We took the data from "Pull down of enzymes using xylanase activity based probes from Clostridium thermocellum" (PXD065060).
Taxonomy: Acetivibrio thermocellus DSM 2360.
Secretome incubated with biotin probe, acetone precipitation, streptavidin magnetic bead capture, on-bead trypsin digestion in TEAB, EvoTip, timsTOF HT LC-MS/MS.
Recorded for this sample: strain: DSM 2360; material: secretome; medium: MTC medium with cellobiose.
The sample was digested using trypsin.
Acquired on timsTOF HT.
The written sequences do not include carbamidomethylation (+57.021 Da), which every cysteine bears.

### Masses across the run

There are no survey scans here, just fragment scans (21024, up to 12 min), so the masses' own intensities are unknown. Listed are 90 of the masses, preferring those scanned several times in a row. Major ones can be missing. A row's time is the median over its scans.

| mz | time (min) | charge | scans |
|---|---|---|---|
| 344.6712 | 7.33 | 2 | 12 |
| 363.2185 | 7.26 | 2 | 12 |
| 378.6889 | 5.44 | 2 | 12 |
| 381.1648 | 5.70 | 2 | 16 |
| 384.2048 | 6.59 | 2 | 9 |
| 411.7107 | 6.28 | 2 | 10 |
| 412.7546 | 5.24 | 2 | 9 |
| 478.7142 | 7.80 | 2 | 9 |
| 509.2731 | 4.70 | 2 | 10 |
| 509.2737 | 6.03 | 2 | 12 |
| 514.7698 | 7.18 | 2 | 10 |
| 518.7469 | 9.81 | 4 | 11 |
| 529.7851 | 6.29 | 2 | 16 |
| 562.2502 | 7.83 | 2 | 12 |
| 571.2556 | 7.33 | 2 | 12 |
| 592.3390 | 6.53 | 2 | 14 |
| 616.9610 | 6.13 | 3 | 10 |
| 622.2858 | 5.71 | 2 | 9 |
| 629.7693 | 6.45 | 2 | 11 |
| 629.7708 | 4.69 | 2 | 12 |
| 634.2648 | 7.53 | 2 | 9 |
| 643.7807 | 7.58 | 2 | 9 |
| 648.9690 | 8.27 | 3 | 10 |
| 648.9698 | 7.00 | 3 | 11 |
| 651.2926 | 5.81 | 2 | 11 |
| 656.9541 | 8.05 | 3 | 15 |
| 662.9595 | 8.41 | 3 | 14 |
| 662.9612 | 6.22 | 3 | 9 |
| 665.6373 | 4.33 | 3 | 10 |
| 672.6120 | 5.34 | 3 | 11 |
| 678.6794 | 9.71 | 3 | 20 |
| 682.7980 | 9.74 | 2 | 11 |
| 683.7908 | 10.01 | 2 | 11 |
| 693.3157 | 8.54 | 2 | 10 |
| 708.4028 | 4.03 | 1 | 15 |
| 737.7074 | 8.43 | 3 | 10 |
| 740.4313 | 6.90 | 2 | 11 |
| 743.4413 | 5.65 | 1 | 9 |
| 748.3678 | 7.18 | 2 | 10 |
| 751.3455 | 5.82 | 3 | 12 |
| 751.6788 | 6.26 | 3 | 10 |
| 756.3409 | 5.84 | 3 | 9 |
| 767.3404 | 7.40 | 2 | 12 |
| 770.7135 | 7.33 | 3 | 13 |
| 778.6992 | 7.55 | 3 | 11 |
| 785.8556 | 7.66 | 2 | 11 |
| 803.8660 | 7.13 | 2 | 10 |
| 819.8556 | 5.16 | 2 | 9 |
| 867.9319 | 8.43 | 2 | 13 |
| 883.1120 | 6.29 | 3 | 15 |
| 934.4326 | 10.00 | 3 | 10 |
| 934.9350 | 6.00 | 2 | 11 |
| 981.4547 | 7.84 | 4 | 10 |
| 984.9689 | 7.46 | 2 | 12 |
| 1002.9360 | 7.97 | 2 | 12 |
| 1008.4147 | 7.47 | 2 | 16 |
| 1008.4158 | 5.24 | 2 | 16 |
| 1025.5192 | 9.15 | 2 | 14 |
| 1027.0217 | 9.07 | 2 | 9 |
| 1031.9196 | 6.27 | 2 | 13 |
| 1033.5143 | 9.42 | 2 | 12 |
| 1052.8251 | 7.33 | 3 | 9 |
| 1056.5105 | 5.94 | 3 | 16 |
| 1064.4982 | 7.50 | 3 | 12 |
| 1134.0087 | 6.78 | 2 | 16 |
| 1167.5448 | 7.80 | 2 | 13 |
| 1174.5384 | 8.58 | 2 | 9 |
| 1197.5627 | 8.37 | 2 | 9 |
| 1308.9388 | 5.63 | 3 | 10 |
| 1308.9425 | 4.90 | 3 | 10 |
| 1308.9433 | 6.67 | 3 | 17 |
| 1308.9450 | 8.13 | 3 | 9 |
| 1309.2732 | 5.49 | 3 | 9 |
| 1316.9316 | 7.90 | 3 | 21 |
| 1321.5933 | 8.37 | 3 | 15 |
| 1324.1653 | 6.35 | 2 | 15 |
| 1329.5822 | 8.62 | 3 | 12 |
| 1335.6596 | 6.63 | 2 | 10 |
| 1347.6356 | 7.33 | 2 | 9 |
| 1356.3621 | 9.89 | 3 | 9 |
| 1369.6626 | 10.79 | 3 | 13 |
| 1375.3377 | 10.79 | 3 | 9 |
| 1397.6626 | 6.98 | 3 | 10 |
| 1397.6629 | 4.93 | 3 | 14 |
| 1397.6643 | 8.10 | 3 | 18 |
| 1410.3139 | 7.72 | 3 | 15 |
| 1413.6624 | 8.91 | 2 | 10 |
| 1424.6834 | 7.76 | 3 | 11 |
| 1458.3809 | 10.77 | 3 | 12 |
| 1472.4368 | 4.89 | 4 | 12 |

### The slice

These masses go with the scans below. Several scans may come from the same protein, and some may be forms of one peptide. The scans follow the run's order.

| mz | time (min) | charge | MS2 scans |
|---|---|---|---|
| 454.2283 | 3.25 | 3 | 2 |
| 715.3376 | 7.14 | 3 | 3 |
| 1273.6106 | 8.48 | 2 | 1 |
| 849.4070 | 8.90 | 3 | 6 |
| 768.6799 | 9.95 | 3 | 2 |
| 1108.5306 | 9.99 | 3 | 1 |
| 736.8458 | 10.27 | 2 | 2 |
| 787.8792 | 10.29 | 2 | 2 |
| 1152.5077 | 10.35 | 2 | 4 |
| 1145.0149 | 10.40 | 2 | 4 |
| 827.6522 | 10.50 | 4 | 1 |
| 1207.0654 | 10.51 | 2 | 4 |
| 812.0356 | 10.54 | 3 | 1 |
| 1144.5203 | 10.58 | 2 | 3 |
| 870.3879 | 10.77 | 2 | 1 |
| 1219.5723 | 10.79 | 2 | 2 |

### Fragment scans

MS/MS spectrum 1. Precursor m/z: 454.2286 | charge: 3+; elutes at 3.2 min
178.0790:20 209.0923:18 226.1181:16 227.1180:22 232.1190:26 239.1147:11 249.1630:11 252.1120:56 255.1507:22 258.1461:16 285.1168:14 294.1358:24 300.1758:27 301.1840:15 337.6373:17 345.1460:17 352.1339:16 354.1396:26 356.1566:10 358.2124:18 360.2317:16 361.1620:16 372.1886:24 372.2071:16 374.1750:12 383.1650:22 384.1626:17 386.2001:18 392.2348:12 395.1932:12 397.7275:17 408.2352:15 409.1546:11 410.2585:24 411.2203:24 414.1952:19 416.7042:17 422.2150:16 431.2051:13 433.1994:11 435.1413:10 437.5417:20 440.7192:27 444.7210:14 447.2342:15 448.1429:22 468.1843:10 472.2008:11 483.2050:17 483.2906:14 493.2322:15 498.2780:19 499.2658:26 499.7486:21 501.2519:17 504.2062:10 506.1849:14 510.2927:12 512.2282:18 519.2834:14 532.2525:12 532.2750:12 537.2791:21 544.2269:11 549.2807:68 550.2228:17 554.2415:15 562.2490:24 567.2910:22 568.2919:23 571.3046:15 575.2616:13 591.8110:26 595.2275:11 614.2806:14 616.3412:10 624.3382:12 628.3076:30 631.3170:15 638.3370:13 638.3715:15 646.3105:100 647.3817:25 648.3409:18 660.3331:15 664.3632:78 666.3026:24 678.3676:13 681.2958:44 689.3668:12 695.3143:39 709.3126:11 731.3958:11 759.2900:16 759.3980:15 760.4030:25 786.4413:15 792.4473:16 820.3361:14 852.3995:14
Putative peptide: NHITTVM(ox)THYK, high
Marked peaks: y3 +HYK = 447.2342 | y5 +M(ox)T = 695.3143 | b2 +NH = 252.1120 | b5 +ITT = 567.2910 | y5-CH4SO = 631.3170 | b5-H2O = 549.2807 | b6-H2O = 648.3409

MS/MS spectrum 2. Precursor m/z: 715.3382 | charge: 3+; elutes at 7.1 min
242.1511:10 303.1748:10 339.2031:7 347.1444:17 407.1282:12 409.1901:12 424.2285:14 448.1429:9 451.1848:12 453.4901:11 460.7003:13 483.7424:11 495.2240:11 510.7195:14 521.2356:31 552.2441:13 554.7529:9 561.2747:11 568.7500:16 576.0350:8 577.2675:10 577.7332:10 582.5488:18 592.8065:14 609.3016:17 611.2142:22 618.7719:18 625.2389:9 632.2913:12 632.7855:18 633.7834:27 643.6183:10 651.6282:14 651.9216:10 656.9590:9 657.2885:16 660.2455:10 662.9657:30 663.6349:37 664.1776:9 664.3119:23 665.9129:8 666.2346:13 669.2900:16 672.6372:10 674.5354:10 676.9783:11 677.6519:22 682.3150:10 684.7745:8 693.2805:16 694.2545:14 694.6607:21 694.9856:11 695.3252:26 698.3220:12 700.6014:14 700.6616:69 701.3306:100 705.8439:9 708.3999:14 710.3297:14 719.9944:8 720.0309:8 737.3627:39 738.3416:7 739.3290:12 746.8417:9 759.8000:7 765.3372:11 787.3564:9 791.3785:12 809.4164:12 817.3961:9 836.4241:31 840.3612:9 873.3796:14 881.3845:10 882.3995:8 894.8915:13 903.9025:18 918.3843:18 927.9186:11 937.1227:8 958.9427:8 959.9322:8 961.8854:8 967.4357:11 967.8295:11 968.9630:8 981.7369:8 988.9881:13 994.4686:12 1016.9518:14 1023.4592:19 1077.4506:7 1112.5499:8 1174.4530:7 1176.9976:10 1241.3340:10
Putative peptide: IPQSENPATAFQVQANNYK, carrying an aluminium ion in place of three protons (+23.958 Da) at an undetermined site, low
Marked peaks: y5 = 609.3016 | y6 +Q = 737.3627 | y7 +V = 836.4241 | y17²⁺ = 967.4357 | b3 +IPQ = 339.2031 | b6 +SE(al)N = 693.2805 | y4-NH3 = 521.2356 | y16-NH3²⁺ = 894.8915

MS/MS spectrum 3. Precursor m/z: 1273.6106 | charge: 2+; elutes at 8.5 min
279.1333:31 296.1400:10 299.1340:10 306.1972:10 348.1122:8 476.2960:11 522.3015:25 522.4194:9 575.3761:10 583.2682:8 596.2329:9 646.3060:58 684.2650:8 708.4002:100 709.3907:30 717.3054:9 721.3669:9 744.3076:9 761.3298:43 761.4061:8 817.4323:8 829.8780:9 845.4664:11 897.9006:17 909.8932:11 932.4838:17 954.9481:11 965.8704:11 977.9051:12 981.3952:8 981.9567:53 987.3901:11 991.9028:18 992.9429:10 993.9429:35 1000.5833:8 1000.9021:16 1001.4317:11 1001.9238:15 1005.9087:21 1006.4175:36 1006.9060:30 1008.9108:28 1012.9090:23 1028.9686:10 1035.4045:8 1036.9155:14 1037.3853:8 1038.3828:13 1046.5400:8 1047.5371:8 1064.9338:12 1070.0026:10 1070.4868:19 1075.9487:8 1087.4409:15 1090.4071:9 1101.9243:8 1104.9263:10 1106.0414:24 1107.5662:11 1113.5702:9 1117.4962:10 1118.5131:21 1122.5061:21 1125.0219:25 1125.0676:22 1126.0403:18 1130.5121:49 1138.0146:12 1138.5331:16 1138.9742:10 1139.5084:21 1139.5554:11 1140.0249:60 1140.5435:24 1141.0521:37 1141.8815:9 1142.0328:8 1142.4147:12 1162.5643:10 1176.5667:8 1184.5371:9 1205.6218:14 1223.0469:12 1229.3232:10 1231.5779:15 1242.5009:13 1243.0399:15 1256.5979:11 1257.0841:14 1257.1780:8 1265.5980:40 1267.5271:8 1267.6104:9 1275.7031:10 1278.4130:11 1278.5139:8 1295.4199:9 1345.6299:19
Putative peptide: no confident match

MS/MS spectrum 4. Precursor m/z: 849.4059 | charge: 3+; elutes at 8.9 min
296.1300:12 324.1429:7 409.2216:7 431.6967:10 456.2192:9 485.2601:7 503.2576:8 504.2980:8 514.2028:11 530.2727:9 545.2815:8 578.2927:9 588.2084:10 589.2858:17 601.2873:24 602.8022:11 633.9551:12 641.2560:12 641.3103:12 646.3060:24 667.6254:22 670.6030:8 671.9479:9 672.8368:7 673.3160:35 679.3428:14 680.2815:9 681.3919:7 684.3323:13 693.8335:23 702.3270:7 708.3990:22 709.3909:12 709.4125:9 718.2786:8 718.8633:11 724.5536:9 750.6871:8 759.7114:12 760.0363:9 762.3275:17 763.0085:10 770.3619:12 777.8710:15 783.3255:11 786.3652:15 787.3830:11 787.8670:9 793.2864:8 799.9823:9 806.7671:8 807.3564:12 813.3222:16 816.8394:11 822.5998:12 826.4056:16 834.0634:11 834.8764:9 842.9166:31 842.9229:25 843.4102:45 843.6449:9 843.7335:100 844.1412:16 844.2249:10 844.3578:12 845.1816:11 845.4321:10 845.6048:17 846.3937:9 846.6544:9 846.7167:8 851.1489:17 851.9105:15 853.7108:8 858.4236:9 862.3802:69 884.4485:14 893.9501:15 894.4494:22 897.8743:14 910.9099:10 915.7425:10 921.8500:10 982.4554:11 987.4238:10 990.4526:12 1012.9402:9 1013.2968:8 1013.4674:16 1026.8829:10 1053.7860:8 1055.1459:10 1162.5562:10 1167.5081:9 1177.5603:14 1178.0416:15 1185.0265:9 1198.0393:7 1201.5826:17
Putative peptide: GHTLIWHNQNPSWLTN(deam)GNWNR, moderate
Marked peaks: y4 = 589.2858 | y5 +G = 646.3060 | y7 +TN(deam) = 862.3802 | y7²⁺ = 431.6967 | y11²⁺ = 673.3160 | y16²⁺ = 1012.9402 | b3 +GHT = 296.1300 | b4 +L = 409.2216 | b7 +IWH = 845.4321 | b10 +NQN = 1201.5826 | b10²⁺ = 601.2873 | b13²⁺ +PSW = 786.3652 | b14²⁺ +L = 842.9229 | y7-H2O = 844.3578 | y15-H2O²⁺ = 910.9099 | b5-H2O = 504.2980 | b11-NH3²⁺ = 641.3103 | b12-H2O²⁺ = 684.3323 | b13-NH3²⁺ = 777.8710 | b15-H2O²⁺ = 884.4485 | b20-H2O²⁺ = 1177.5603 | b20-NH3²⁺ = 1178.0416 | p-H2O³⁺ = 843.4102 | p-NH3³⁺ = 843.7335

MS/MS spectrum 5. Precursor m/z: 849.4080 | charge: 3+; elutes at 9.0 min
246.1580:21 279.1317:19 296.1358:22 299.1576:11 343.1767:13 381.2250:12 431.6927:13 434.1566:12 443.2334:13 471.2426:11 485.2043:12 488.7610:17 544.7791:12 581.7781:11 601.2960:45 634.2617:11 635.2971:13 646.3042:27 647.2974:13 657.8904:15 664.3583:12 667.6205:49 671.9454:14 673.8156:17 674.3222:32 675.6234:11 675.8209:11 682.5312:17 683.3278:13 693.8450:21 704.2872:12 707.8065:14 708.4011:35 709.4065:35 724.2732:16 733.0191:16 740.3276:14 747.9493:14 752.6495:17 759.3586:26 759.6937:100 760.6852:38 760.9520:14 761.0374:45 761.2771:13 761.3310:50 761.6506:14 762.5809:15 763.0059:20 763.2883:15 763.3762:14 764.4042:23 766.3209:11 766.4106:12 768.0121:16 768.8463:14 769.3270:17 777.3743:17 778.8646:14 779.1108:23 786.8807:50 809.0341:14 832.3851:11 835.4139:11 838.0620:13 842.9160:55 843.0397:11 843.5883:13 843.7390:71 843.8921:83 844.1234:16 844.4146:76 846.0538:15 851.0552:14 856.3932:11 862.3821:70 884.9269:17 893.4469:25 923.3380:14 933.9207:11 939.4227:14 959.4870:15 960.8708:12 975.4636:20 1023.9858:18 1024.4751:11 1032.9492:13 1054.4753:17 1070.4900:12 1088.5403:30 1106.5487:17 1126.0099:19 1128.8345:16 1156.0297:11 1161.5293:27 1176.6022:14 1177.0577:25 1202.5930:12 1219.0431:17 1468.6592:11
Putative peptide: GHTLIWHNQNPSWLTN(deam)GNWNR, moderate; alternatively GHTLIWHNQNPSWLTNGNWN(deam)R, very low
Too few site-determining ions to place the modification firmly.
Marked peaks under the best match: y5 = 646.3042 | y6 +N(deam) = 761.3310 | y7 +T = 862.3821 | y7²⁺ = 431.6927 | y8 +L = 975.4636 | y9 +W = 1161.5293 | b3 +GHT = 296.1358 | b8 = 959.4870 | b10²⁺ +QN = 601.2960 | b14²⁺ = 842.9160 | b15²⁺ +T = 893.4469 | b8-H2O²⁺ = 471.2426 | b13-H2O²⁺ = 777.3743 | b15-NH3²⁺ = 884.9269 | p-NH3³⁺ = 843.7390

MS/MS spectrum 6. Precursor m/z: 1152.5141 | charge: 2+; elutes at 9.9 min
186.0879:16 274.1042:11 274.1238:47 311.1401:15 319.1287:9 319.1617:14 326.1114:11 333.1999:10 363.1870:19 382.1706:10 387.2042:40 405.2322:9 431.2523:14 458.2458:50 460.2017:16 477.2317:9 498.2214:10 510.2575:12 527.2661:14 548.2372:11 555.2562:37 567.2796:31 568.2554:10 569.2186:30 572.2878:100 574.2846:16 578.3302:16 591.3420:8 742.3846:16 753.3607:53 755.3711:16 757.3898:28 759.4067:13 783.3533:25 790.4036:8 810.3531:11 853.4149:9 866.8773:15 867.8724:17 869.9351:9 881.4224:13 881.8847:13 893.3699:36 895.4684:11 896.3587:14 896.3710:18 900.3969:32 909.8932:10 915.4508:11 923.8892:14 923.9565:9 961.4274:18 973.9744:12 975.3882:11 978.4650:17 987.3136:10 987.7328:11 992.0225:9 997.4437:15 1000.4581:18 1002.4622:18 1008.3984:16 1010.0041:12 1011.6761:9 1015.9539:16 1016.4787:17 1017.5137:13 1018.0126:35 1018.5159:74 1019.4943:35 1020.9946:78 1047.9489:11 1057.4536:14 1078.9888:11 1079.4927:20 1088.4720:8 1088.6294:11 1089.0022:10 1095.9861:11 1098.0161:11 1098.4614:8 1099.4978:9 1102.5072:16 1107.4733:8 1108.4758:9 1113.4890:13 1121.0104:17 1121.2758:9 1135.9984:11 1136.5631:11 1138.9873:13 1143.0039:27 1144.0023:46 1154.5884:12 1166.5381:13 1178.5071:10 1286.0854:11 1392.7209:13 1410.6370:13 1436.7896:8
Putative peptide: ICLANPNCNTFVM(ox)WGFTDK, very high
Marked peaks: y3 +TDK = 363.1870 | y4 +F = 510.2575 | y5 +G = 567.2796 | y6 +W = 753.3607 | y7 +M(ox) = 900.3969 | y14²⁺ = 866.8773 | y15²⁺ +N = 923.8892 | y17²⁺ +LA = 1015.9539 | y18²⁺ +C = 1095.9861 | b2 +IC = 274.1238 | b3 +L = 387.2042 | b4 +A = 458.2458 | b5 +N = 572.2878 | b9 = 1057.4536 | b5-NH3 = 555.2562 | p-NH3²⁺ = 1144.0023

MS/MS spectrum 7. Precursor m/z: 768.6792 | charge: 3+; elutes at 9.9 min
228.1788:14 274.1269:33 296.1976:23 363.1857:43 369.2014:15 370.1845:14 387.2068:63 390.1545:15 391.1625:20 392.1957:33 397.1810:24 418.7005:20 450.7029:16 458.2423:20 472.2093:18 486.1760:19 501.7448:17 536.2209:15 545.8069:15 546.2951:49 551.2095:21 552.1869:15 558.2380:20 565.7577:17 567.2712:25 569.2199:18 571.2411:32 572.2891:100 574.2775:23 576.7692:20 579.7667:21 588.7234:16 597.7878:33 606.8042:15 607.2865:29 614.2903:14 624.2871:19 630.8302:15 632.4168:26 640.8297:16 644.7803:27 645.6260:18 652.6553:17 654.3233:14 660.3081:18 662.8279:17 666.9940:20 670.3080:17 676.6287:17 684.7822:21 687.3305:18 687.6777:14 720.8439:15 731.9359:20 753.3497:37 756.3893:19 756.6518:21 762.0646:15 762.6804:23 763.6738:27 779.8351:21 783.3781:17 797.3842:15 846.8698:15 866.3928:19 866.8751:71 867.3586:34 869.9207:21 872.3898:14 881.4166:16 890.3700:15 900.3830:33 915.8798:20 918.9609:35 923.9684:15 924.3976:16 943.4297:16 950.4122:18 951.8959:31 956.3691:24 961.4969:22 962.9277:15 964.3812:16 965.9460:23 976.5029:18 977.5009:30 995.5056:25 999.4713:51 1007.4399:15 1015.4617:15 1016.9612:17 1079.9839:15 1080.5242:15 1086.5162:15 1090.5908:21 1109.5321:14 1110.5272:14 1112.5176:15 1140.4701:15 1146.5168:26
Same neutral mass as scan 6, at another charge and at about the same time. The peaks in common include scan 6's b3, b4, b5, y3, y5, y6, y7 and y14²⁺.
Putative peptide: ICLANPNCNTFVM(ox)WGFTDK, very high
Marked peaks: y3 +TDK = 363.1857 | y5 +GF = 567.2712 | y6 +W = 753.3497 | y7 +M(ox) = 900.3830 | y7²⁺ = 450.7029 | y8 +V = 999.4713 | y9 +F = 1146.5168 | y10²⁺ +T = 624.2871 | y14²⁺ = 866.8751 | b2 +IC = 274.1269 | b3 +L = 387.2068 | b4 +A = 458.2423 | b5 +N = 572.2891 | b7 +PN = 783.3781 | b8 +C = 943.4297 | y7-CH4SO²⁺ = 418.7005 | y16-H2O²⁺ = 950.4122 | y17-NH3²⁺ = 1007.4399 | b3-H2O = 369.2014 | b10-H2O = 1140.4701 | p-H2O³⁺ = 762.6804 | int. ANPN = 397.1810 | int. NPNC = 486.1760

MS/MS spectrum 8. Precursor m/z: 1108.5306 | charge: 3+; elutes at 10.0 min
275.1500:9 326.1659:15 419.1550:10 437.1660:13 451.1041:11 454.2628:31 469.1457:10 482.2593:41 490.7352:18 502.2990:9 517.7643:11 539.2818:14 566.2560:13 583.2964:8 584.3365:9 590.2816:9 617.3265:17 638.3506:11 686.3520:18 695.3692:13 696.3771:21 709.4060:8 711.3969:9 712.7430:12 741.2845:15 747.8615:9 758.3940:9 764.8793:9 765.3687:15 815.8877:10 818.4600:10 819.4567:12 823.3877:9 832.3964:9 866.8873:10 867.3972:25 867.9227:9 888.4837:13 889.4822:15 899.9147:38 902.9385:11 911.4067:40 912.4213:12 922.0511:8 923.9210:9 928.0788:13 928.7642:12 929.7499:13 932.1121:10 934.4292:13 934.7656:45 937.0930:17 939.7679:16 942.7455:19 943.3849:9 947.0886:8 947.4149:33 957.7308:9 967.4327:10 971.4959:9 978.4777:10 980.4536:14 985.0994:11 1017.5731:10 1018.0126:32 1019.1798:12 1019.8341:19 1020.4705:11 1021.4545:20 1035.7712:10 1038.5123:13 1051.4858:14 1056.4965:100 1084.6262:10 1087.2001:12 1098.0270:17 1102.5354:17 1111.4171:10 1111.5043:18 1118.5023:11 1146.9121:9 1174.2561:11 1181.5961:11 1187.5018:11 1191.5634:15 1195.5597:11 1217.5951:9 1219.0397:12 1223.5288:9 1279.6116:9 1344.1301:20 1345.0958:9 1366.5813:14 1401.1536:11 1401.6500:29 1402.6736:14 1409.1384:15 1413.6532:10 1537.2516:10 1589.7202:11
Putative peptide: GVPIDGVGFQCHFIN(deam)GM(ox)SPEYLASIDQNIK, moderate; alternatively GVPIDGVGFQ(deam)CHFINGM(ox)SPEYLASIDQNIK, very low
Too few site-determining ions to place the modification firmly.
Marked peaks under the best match: y4 = 502.2990 | y5 +D = 617.3265 | y8 +ASI = 888.4837 | y28³⁺ = 1056.4965 | b5 = 482.2593 | b6 +G = 539.2818 | b7 +V = 638.3506 | b8 +G = 695.3692 | b17²⁺ = 923.9210 | b18²⁺ +S = 967.4327 | y15-H2O²⁺ = 832.3964 | a5 = 454.2628 | p-CH4SO³⁺ = 1087.2001 | p-H2O³⁺ = 1102.5354

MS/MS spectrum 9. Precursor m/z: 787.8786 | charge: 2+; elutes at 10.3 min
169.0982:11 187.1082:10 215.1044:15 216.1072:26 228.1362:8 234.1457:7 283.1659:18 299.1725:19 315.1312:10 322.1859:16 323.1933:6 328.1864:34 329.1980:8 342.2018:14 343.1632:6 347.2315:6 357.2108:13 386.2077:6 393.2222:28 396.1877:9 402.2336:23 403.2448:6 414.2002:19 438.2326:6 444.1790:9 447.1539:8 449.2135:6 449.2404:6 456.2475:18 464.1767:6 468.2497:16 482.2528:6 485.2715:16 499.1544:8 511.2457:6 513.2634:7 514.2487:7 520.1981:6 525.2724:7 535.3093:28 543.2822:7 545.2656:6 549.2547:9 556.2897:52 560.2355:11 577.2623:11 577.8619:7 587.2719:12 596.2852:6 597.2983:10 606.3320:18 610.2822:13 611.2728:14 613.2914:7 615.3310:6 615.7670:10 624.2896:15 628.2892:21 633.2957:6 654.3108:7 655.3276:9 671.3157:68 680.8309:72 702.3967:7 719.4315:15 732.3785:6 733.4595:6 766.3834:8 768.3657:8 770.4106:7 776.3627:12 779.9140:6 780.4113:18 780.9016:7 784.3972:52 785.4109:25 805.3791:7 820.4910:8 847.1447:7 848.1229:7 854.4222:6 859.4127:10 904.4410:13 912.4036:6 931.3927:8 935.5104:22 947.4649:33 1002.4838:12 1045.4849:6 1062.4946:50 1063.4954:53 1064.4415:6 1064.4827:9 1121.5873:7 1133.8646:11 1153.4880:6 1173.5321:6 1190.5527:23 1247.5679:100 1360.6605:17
Putative peptide: N(deam)VIGQDYLDYAFR, very high
Marked peaks: y2 +FR = 322.1859 | y3 +A = 393.2222 | y4 +Y = 556.2897 | y5 +D = 671.3157 | y6 +L = 784.3972 | y7 +Y = 947.4649 | y8 +D = 1062.4946 | y9 +Q = 1190.5527 | y10 +G = 1247.5679 | y10²⁺ = 624.2896 | y11 +I = 1360.6605 | y11²⁺ = 680.8309 | b2 +N(deam)V = 215.1044 | b3 +I = 328.1864 | b5 +GQ = 513.2634 | b6 +D = 628.2892 | b8 +YL = 904.4410 | y6-H2O = 766.3834 | y9-NH3 = 1173.5321 | y9-NH3²⁺ = 587.2719 | y10-NH3²⁺ = 615.7670 | b6-H2O = 610.2822 | b6-NH3 = 611.2728 | a2 = 187.1082 | a5 = 485.2715 | int. IGQ = 299.1725 | int. IGQD = 414.2002 | int. GQDY = 464.1767 | y8 isotope = 1063.4954

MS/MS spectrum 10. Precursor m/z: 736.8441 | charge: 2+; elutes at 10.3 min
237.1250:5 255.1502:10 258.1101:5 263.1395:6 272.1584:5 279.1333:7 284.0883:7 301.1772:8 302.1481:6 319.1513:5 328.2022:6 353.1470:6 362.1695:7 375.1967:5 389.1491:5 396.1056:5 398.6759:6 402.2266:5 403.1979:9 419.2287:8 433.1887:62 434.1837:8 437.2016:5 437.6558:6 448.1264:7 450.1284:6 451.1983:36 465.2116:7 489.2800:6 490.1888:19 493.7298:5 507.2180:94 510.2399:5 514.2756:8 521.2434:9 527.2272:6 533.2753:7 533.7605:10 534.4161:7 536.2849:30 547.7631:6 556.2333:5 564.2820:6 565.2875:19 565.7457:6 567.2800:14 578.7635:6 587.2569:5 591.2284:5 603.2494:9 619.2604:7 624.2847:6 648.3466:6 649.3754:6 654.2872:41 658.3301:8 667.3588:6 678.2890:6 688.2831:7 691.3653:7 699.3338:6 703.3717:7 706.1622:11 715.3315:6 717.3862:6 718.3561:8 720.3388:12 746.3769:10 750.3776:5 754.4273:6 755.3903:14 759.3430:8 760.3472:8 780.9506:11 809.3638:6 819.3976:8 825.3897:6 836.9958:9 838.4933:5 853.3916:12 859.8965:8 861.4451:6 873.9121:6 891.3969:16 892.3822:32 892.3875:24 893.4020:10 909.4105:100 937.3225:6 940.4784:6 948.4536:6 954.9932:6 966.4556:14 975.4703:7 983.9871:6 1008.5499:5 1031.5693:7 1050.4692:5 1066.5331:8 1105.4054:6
Putative peptide: YTWIPGTFPGYGN, very high
Marked peaks: y3 +YGN = 353.1470 | y5 +PG = 507.2180 | y6 +F = 654.2872 | y9 +PGT = 909.4105 | b3 +YTW = 451.1983 | b4 +I = 564.2820 | b6 +PG = 718.3561 | b7 +T = 819.3976 | y5-NH3 = 490.1888 | y9-H2O = 891.3969 | y9-NH3 = 892.3822 | b3-H2O = 433.1887 | b8-H2O = 948.4536 | a2 = 237.1250 | a4 = 536.2849 | int. FPG = 302.1481 | int. PGTF = 403.1979 | int. FPGY = 465.2116

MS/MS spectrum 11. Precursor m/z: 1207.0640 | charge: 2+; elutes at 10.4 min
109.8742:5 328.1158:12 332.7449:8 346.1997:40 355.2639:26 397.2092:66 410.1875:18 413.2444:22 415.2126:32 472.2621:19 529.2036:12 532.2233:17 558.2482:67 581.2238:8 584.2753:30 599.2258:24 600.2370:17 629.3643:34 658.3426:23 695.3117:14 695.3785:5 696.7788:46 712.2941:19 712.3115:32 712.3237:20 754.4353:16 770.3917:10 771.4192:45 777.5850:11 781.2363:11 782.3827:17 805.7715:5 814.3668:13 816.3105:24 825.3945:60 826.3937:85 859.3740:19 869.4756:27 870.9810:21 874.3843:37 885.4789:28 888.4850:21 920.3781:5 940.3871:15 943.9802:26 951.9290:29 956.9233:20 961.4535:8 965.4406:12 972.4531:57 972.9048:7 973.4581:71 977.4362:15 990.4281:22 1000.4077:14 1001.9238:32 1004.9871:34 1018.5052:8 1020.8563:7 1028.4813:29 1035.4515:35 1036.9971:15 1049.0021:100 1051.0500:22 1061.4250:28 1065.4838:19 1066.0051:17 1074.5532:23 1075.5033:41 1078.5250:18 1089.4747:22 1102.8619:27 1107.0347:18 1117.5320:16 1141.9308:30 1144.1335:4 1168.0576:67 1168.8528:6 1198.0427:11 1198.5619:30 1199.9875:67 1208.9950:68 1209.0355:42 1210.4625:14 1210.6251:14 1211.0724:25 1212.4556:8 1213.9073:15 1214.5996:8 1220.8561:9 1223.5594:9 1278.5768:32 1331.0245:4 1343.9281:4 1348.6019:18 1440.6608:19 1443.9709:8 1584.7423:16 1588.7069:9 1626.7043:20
Putative peptide: EADPDALLFYNDYN(deam)IEDLGPK, very low; alternatively EADPDALLFYNDYNIEDLGPK isolated at M+1, very low
Marked peaks under the best match: y6 = 658.3426 | y7 +I = 771.4192 | y11 = 1278.5768 | y13 +FY = 1588.7069 | b6 = 599.2258 | b7 +L = 712.3115 | b8 +L = 825.3945 | b9 +F = 972.4531 | y12-H2O²⁺ = 712.3237 | p-H2O²⁺ = 1198.0427

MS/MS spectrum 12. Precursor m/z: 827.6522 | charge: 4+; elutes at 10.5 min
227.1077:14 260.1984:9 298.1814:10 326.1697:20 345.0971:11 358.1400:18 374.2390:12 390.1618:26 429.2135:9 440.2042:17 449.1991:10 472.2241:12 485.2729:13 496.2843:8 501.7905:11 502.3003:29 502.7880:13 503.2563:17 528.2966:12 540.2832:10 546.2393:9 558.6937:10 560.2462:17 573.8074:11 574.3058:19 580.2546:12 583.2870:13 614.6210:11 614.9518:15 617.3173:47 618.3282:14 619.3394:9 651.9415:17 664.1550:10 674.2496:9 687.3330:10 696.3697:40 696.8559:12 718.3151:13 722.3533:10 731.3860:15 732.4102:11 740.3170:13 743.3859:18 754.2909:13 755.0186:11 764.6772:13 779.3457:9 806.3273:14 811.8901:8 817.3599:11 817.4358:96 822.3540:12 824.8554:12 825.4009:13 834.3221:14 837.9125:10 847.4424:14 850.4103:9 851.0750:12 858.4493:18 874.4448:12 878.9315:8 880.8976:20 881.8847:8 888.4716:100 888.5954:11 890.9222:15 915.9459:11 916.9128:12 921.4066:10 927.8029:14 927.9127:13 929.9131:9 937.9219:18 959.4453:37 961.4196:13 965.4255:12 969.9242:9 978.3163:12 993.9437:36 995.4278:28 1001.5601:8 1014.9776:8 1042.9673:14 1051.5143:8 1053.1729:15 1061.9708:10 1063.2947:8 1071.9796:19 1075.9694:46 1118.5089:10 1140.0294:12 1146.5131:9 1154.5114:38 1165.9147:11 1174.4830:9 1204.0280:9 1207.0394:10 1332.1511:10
Putative peptide: GVPIDGVGFQCHFIN(deam)GMSPEYLASIDQNIK, moderate
Marked peaks: y2 +IK = 260.1984 | y3 +N = 374.2390 | y4 +Q = 502.3003 | y5 +D = 617.3173 | y7 +SI = 817.4358 | y8 +A = 888.4716 | y9 +L = 1001.5601 | y16²⁺ = 890.9222 | b16²⁺ = 850.4103 | b18²⁺ +MS = 959.4453 | y4-NH3 = 485.2729 | y10-H2O²⁺ = 573.8074 | y10-NH3²⁺ = 574.3058 | int. PID = 326.1697 | int. PEY = 390.1618

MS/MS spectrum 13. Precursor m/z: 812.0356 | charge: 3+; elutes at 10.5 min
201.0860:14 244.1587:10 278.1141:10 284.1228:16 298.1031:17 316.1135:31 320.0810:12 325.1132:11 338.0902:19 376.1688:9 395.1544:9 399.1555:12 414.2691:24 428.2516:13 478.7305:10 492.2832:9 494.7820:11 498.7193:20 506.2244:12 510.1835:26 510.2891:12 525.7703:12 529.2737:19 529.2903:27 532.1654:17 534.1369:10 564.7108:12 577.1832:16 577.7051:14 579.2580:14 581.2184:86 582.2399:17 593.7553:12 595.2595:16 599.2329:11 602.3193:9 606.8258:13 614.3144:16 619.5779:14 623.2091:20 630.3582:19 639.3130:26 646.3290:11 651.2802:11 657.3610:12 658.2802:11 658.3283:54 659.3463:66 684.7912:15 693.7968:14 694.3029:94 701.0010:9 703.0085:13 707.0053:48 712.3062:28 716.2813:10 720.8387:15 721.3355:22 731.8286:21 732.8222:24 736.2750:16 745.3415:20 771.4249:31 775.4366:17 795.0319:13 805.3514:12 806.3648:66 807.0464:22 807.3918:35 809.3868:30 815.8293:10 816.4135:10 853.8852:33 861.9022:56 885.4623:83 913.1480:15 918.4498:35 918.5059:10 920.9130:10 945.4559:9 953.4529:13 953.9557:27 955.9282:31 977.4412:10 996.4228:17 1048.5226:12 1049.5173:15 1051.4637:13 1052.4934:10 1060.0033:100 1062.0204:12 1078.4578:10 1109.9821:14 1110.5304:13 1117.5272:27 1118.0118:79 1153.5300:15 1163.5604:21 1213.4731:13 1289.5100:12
Putative peptide: no confident match

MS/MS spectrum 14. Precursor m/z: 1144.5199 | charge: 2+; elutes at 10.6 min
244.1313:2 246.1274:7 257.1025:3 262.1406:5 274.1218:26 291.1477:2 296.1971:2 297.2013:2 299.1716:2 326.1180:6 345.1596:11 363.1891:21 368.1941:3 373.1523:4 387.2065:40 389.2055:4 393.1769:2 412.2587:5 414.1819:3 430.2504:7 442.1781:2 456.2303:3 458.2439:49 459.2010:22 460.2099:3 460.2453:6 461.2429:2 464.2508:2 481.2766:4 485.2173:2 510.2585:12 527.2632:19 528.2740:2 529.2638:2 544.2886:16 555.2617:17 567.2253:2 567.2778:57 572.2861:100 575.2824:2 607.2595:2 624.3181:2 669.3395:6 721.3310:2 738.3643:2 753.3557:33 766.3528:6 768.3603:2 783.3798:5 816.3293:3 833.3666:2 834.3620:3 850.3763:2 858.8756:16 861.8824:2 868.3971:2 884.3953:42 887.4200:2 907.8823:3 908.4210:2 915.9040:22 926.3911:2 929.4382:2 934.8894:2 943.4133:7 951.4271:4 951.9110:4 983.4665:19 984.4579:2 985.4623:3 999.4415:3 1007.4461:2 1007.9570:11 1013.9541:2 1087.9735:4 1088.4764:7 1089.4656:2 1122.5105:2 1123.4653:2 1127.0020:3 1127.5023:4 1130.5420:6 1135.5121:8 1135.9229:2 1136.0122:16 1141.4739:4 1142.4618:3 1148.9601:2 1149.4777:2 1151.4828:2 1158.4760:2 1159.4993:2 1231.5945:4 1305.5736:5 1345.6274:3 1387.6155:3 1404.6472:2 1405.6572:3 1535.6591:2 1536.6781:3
Against scan 6, this peptide measures about 15.99 Da lighter. The peaks in common include scan 6's b2, b3, b4, b5, y3, y4, y5 and y6. Shifted by that mass, divided by the ion's charge: scan 6's y7 to 884.3953, y14²⁺ to 858.8756, y15²⁺ to 915.9040, y17²⁺ to 1007.9570, y18²⁺ to 1087.9735.
Putative peptide: ICLANPNCNTFVMWGFTDK, very high
Marked peaks: y2 +DK = 262.1406 | y3 +T = 363.1891 | y4 +F = 510.2585 | y5 +G = 567.2778 | y6 +W = 753.3557 | y7 +M = 884.3953 | y8 +V = 983.4665 | y9 +F = 1130.5420 | y10 +T = 1231.5945 | y11 +N = 1345.6274 | y14²⁺ +PNC = 858.8756 | y15²⁺ +N = 915.9040 | y16²⁺ +A = 951.4271 | y17²⁺ +L = 1007.9570 | y18²⁺ +C = 1087.9735 | b2 +IC = 274.1218 | b3 +L = 387.2065 | b4 +A = 458.2439 | b5 +N = 572.2861 | b6 +P = 669.3395 | b7 +N = 783.3798 | b8 +C = 943.4133 | b11 +NTF = 1305.5736 | b12 +V = 1404.6472 | b13 +M = 1535.6591 | y2-H2O = 244.1313 | y14-NH3²⁺ = 850.3763 | y17-NH3²⁺ = 999.4415 | b5-NH3 = 555.2617 | b7-NH3 = 766.3528 | b8-NH3 = 926.3911 | b10-NH3 = 1141.4739 | b12-NH3 = 1387.6155 | a2 = 246.1274 | a4 = 430.2504 | a5 = 544.2886 | p-H2O²⁺ = 1135.5121 | p-NH3²⁺ = 1136.0122 | int. LAN = 299.1716 | int. CLA = 345.1596 | int. CLAN = 459.2010 | y18²⁺ isotope = 1088.4764 | b12 isotope = 1405.6572

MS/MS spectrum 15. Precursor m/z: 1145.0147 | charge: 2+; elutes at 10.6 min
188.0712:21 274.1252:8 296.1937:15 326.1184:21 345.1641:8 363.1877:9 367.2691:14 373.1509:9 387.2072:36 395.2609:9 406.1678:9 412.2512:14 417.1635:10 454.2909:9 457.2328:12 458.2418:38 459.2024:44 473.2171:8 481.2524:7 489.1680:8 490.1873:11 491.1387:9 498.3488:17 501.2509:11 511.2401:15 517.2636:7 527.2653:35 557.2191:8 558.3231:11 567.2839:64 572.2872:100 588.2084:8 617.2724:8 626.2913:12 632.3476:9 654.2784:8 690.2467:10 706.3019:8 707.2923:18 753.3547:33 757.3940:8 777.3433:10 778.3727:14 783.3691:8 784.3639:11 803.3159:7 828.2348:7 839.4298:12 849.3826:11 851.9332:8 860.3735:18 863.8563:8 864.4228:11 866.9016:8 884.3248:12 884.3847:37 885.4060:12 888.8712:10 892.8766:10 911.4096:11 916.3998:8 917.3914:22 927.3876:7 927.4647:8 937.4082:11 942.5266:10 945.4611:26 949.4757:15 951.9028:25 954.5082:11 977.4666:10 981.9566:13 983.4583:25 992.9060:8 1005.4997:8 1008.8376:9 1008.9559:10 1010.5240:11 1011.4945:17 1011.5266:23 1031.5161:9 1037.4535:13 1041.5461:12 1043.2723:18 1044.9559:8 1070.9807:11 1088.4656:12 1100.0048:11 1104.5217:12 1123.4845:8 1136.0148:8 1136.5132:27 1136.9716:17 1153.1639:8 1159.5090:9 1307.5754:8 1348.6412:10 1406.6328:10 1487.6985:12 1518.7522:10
Compared with scan 14, this peptide measures about 0.99 Da heavier. Recurring here: scan 14's b3, b4, b5, y3, y5, y6, y7 and y8. Moved by the same mass, divided by the ion's charge: scan 14's b7 to 784.3639, y15²⁺ to 916.3998, y16²⁺ to 951.9028, y18²⁺ to 1088.4656.
Putative peptide: ICLANPN(deam)CNTFVMWGFTDK, moderate; alternatively ICLANPNCN(deam)TFVMWGFTDK, very low
Too few site-determining ions to place the modification firmly.
Marked peaks under the best match: y3 +TDK = 363.1877 | y5 +GF = 567.2839 | y6 +W = 753.3547 | y7 +M = 884.3847 | y8 +V = 983.4583 | y15²⁺ = 916.3998 | y16²⁺ +A = 951.9028 | y18²⁺ +CL = 1088.4656 | b2 +IC = 274.1252 | b3 +L = 387.2072 | b4 +A = 458.2418 | b5 +N = 572.2872 | b7 +PN(deam) = 784.3639 | b10 +CNT = 1159.5090 | b8-NH3 = 927.3876 | p-H2O²⁺ = 1136.0148 | p-NH3²⁺ = 1136.5132 | int. CLAN = 459.2024 | int. PN(deam)CNT = 588.2084

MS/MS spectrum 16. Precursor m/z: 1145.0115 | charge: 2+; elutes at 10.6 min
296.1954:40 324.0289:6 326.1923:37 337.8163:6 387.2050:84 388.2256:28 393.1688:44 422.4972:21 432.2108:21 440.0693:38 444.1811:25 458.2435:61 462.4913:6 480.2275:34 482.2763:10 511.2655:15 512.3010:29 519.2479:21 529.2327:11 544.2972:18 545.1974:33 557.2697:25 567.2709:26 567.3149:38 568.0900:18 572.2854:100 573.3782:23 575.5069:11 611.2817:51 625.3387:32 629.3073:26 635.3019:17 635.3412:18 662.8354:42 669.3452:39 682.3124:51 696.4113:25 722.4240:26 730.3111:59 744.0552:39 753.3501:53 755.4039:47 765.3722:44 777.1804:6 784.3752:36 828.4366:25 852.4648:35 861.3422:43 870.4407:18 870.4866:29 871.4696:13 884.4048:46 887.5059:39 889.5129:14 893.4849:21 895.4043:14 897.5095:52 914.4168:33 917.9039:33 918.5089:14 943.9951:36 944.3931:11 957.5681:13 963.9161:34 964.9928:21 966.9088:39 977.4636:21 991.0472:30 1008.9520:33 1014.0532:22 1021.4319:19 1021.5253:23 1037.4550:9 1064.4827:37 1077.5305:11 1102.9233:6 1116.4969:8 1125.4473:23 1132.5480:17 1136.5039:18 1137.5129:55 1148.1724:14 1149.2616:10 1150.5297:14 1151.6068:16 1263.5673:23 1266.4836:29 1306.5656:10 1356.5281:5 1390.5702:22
Relative to scan 14, this peptide measures about 0.98 Da heavier. Shared peaks include scan 14's b3, b4, b5, b6, y5, y6 and y7. Shifted by that mass: scan 14's b7 to 784.3752, b8 to 944.3931, b11 to 1306.5656.
Putative peptide: ICLANPN(deam)CNTFVMWGFTDK, moderate; alternatively ICLANPNCN(deam)TFVMWGFTDK, very low
Too few site-determining ions to place the modification firmly.
Marked peaks under the best match: y5 = 567.2709 | y6 +W = 753.3501 | y7 +M = 884.4048 | b3 +ICL = 387.2050 | b4 +A = 458.2435 | b5 +N = 572.2854 | b6 +P = 669.3452 | b7 +N(deam) = 784.3752 | b8 +C = 944.3931 | b11 +NTF = 1306.5656 | p-NH3²⁺ = 1136.5039

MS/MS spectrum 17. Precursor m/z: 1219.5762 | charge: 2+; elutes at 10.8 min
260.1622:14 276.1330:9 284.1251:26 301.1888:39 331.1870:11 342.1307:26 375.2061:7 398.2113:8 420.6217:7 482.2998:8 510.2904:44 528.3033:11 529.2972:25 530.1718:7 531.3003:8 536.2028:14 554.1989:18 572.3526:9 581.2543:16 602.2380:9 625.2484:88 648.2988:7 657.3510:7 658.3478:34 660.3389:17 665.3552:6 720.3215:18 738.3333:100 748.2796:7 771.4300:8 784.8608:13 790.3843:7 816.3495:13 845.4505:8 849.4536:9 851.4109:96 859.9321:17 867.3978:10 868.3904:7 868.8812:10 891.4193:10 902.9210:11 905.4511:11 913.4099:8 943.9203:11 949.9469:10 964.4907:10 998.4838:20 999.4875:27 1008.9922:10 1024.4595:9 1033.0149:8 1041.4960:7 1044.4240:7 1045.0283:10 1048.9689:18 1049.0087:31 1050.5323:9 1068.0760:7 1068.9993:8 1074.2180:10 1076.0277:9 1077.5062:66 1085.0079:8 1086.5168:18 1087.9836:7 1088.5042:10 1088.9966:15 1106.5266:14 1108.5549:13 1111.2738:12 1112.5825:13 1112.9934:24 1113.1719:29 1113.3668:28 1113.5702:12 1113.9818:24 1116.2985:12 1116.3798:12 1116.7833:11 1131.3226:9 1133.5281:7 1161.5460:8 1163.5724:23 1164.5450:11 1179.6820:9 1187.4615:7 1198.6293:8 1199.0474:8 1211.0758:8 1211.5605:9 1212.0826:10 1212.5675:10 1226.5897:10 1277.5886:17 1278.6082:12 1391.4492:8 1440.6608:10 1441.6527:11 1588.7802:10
Putative peptide: (+26)-EADPDALLFYNDYNIEDLGPK, high
Marked peaks: y3 +GPK = 301.1888 | y5 +DL = 529.2972 | y6 +E = 658.3478 | y7 +I = 771.4300 | y10 +DYN = 1163.5724 | y11 +N = 1277.5886 | y12 +Y = 1440.6608 | y18²⁺ = 1049.0087 | y19²⁺ +D = 1106.5266 | b3 +(+26)-EAD = 342.1307 | b5 +PD = 554.1989 | b6 +A = 625.2484 | b7 +L = 738.3333 | b8 +L = 851.4109 | b9 +F = 998.4838 | b10 +Y = 1161.5460 | y20-NH3²⁺ = 1133.5281 | b5-H2O = 536.2028 | b7-H2O = 720.3215 | p-NH3²⁺ = 1211.0758 | int. ADP = 284.1251 | int. PDALL = 510.2904 | y12 isotope = 1441.6527

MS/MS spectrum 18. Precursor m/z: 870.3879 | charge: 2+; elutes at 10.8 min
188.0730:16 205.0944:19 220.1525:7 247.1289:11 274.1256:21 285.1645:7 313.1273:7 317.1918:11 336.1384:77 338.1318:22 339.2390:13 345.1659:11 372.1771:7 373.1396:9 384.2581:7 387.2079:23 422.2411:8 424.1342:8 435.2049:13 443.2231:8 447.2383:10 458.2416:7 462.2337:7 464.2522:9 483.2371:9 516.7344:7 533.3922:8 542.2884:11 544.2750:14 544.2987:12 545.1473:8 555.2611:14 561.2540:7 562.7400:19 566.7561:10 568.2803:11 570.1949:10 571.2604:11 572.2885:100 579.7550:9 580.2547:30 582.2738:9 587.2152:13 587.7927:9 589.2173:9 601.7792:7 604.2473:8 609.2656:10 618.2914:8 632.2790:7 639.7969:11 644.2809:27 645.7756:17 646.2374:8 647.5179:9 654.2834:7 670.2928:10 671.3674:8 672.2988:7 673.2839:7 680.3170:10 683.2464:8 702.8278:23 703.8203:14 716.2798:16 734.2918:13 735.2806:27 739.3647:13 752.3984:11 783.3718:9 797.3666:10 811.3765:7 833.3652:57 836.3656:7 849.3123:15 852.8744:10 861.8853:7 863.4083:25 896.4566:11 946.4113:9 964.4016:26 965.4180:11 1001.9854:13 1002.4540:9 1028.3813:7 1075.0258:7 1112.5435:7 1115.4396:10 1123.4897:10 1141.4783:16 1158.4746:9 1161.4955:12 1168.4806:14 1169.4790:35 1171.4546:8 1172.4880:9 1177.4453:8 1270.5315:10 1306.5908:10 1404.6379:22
Relative to scan 14, the neutral mass is about 548.26 Da lighter. The peaks in common include scan 14's b2, b3, b4, b5, b7 and b12. Shifted by that mass: that scan's y6 to 205.0944 (y1 here), y7 to 336.1384 (y2 here), y8 to 435.2049 (y3 here), y9 to 582.2738 (y4 here), y11 to 797.3666 (y6 here).
Putative peptide: ICLANPNCNTFVMW, very high
Marked peaks: y1 +W = 205.0944 | y2 +M = 336.1384 | y3 +V = 435.2049 | y4 +F = 582.2738 | y6 +NT = 797.3666 | y9 +PNC = 1168.4806 | b2 +IC = 274.1256 | b3 +L = 387.2079 | b4 +A = 458.2416 | b5 +N = 572.2885 | b7 +PN = 783.3718 | b12 = 1404.6379 | b5-NH3 = 555.2611 | b10-NH3 = 1141.4783 | p-NH3²⁺ = 861.8853 | int. NTFV = 462.2337 | int. PNCNTF = 734.2918

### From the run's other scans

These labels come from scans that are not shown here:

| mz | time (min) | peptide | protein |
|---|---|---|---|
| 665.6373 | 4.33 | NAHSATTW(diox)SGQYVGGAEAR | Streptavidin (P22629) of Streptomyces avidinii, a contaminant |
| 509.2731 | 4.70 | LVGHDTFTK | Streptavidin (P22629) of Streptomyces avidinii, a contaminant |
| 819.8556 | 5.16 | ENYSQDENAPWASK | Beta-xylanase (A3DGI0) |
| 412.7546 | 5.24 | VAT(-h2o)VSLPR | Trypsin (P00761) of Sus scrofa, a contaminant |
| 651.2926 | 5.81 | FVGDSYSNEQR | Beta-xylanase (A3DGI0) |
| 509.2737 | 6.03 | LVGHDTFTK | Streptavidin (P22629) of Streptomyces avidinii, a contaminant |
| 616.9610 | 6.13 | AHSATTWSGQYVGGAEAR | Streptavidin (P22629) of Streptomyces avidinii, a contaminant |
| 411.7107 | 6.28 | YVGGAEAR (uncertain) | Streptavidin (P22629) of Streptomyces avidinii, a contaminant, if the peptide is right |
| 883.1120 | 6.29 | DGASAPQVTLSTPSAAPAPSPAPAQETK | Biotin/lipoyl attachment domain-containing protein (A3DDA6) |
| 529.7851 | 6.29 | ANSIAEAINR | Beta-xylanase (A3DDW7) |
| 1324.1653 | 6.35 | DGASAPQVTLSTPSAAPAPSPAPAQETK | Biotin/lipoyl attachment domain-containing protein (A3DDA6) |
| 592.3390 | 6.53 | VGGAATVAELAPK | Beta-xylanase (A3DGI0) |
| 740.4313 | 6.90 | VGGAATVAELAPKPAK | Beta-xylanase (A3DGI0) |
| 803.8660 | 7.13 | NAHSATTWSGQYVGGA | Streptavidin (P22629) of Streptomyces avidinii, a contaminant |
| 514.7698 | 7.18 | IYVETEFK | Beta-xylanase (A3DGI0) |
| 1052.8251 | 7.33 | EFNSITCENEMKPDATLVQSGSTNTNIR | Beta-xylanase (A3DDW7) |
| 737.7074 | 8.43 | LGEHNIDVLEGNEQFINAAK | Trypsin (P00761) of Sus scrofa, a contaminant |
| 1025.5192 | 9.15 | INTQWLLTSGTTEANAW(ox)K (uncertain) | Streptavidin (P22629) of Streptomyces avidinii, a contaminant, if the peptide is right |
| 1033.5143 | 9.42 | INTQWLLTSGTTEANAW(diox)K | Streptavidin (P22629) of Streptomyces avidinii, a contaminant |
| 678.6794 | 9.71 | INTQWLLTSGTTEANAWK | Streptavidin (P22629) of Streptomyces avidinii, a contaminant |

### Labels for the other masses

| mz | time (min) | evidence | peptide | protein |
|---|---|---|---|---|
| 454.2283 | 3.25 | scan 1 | NHITTVM(ox)THYK | xynZ |
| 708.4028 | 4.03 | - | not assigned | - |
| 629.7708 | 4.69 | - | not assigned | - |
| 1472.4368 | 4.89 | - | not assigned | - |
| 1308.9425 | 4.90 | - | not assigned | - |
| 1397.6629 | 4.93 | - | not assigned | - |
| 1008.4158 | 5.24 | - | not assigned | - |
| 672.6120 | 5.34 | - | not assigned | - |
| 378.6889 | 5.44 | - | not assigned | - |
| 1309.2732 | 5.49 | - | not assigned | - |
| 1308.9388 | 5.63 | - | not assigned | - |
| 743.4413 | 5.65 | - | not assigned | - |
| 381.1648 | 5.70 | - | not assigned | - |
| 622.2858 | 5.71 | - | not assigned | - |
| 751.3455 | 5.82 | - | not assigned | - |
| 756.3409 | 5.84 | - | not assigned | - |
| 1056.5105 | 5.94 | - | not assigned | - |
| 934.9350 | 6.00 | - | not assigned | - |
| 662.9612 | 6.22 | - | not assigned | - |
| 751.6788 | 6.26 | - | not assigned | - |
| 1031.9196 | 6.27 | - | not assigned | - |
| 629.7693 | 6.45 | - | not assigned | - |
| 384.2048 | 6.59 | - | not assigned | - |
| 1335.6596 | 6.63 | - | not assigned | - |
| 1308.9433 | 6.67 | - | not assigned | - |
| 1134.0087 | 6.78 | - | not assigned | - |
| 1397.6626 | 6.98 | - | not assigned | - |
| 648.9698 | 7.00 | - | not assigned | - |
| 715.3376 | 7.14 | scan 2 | IPQSENPATAFQVQANNYK, carrying an aluminium ion in place of three protons (+23.958 Da) at an undetermined site (only a guess) | xynZ, if the peptide is right |
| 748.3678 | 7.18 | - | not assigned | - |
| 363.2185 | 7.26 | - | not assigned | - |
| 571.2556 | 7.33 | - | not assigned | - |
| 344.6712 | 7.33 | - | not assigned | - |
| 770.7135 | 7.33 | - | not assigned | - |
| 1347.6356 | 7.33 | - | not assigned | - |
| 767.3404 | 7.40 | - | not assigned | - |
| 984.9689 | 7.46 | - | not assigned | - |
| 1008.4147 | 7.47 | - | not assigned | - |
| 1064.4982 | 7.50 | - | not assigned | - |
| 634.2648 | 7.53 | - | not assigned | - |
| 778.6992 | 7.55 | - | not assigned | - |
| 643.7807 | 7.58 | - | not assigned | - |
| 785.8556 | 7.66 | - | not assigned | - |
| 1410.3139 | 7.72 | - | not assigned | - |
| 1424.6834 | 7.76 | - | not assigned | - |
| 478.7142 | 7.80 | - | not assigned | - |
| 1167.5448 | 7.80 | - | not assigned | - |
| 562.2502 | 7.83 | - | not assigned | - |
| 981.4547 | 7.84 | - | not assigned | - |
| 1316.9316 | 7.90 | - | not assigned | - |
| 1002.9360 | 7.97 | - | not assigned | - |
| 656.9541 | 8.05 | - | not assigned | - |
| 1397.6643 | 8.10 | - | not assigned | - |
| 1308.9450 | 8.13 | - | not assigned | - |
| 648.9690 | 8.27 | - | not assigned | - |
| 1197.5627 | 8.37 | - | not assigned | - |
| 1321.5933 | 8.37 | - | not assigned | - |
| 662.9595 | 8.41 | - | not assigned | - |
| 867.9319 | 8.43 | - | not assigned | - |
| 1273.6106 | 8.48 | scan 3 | not assigned | - |
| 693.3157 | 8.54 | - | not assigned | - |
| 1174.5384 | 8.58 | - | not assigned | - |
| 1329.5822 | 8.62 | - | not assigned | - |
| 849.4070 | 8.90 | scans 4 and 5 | GHTLIWHNQNPSWLTN(deam)GNWNR (site uncertain) | xynZ |
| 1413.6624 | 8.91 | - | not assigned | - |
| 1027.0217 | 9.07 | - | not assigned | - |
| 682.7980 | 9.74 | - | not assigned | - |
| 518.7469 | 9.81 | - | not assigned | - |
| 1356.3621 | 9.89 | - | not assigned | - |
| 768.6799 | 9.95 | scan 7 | ICLANPNCNTFVM(ox)WGFTDK | xynZ |
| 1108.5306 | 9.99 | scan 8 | GVPIDGVGFQCHFIN(deam)GM(ox)SPEYLASIDQNIK (site uncertain) | xynZ |
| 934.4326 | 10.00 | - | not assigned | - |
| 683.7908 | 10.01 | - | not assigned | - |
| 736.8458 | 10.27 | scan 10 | YTWIPGTFPGYGN | xynZ |
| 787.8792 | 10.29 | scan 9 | N(deam)VIGQDYLDYAFR | xynZ |
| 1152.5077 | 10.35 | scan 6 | ICLANPNCNTFVM(ox)WGFTDK | xynZ |
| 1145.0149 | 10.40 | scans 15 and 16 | ICLANPN(deam)CNTFVMWGFTDK (site uncertain) | xynZ |
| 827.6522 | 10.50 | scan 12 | GVPIDGVGFQCHFIN(deam)GMSPEYLASIDQNIK (uncertain) | xynZ, if the peptide is right |
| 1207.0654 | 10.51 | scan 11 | EADPDALLFYNDYN(deam)IEDLGPK (only a guess) | xynZ, if the peptide is right |
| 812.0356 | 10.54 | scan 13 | not assigned | - |
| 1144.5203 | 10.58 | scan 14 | ICLANPNCNTFVMWGFTDK | xynZ |
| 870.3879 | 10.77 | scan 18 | ICLANPNCNTFVMW | xynZ |
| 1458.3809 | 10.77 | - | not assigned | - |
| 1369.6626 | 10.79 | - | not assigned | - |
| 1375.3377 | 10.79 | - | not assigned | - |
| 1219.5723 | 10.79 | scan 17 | (+26)-EADPDALLFYNDYNIEDLGPK | xynZ |

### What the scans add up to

- Scans 1, 5, 6, 7, 8, 9, 10, 14, 15, 16, 17 and 18: 8 peptides of Endo-1,4-beta-xylanase Z (xynZ, P10478). These scans cover residues 595-615, 624-634, 661-673, 677-697, 712-741 and 782-813 of its 837 residues. Scans 2, 4, 11 and 12 may belong here too.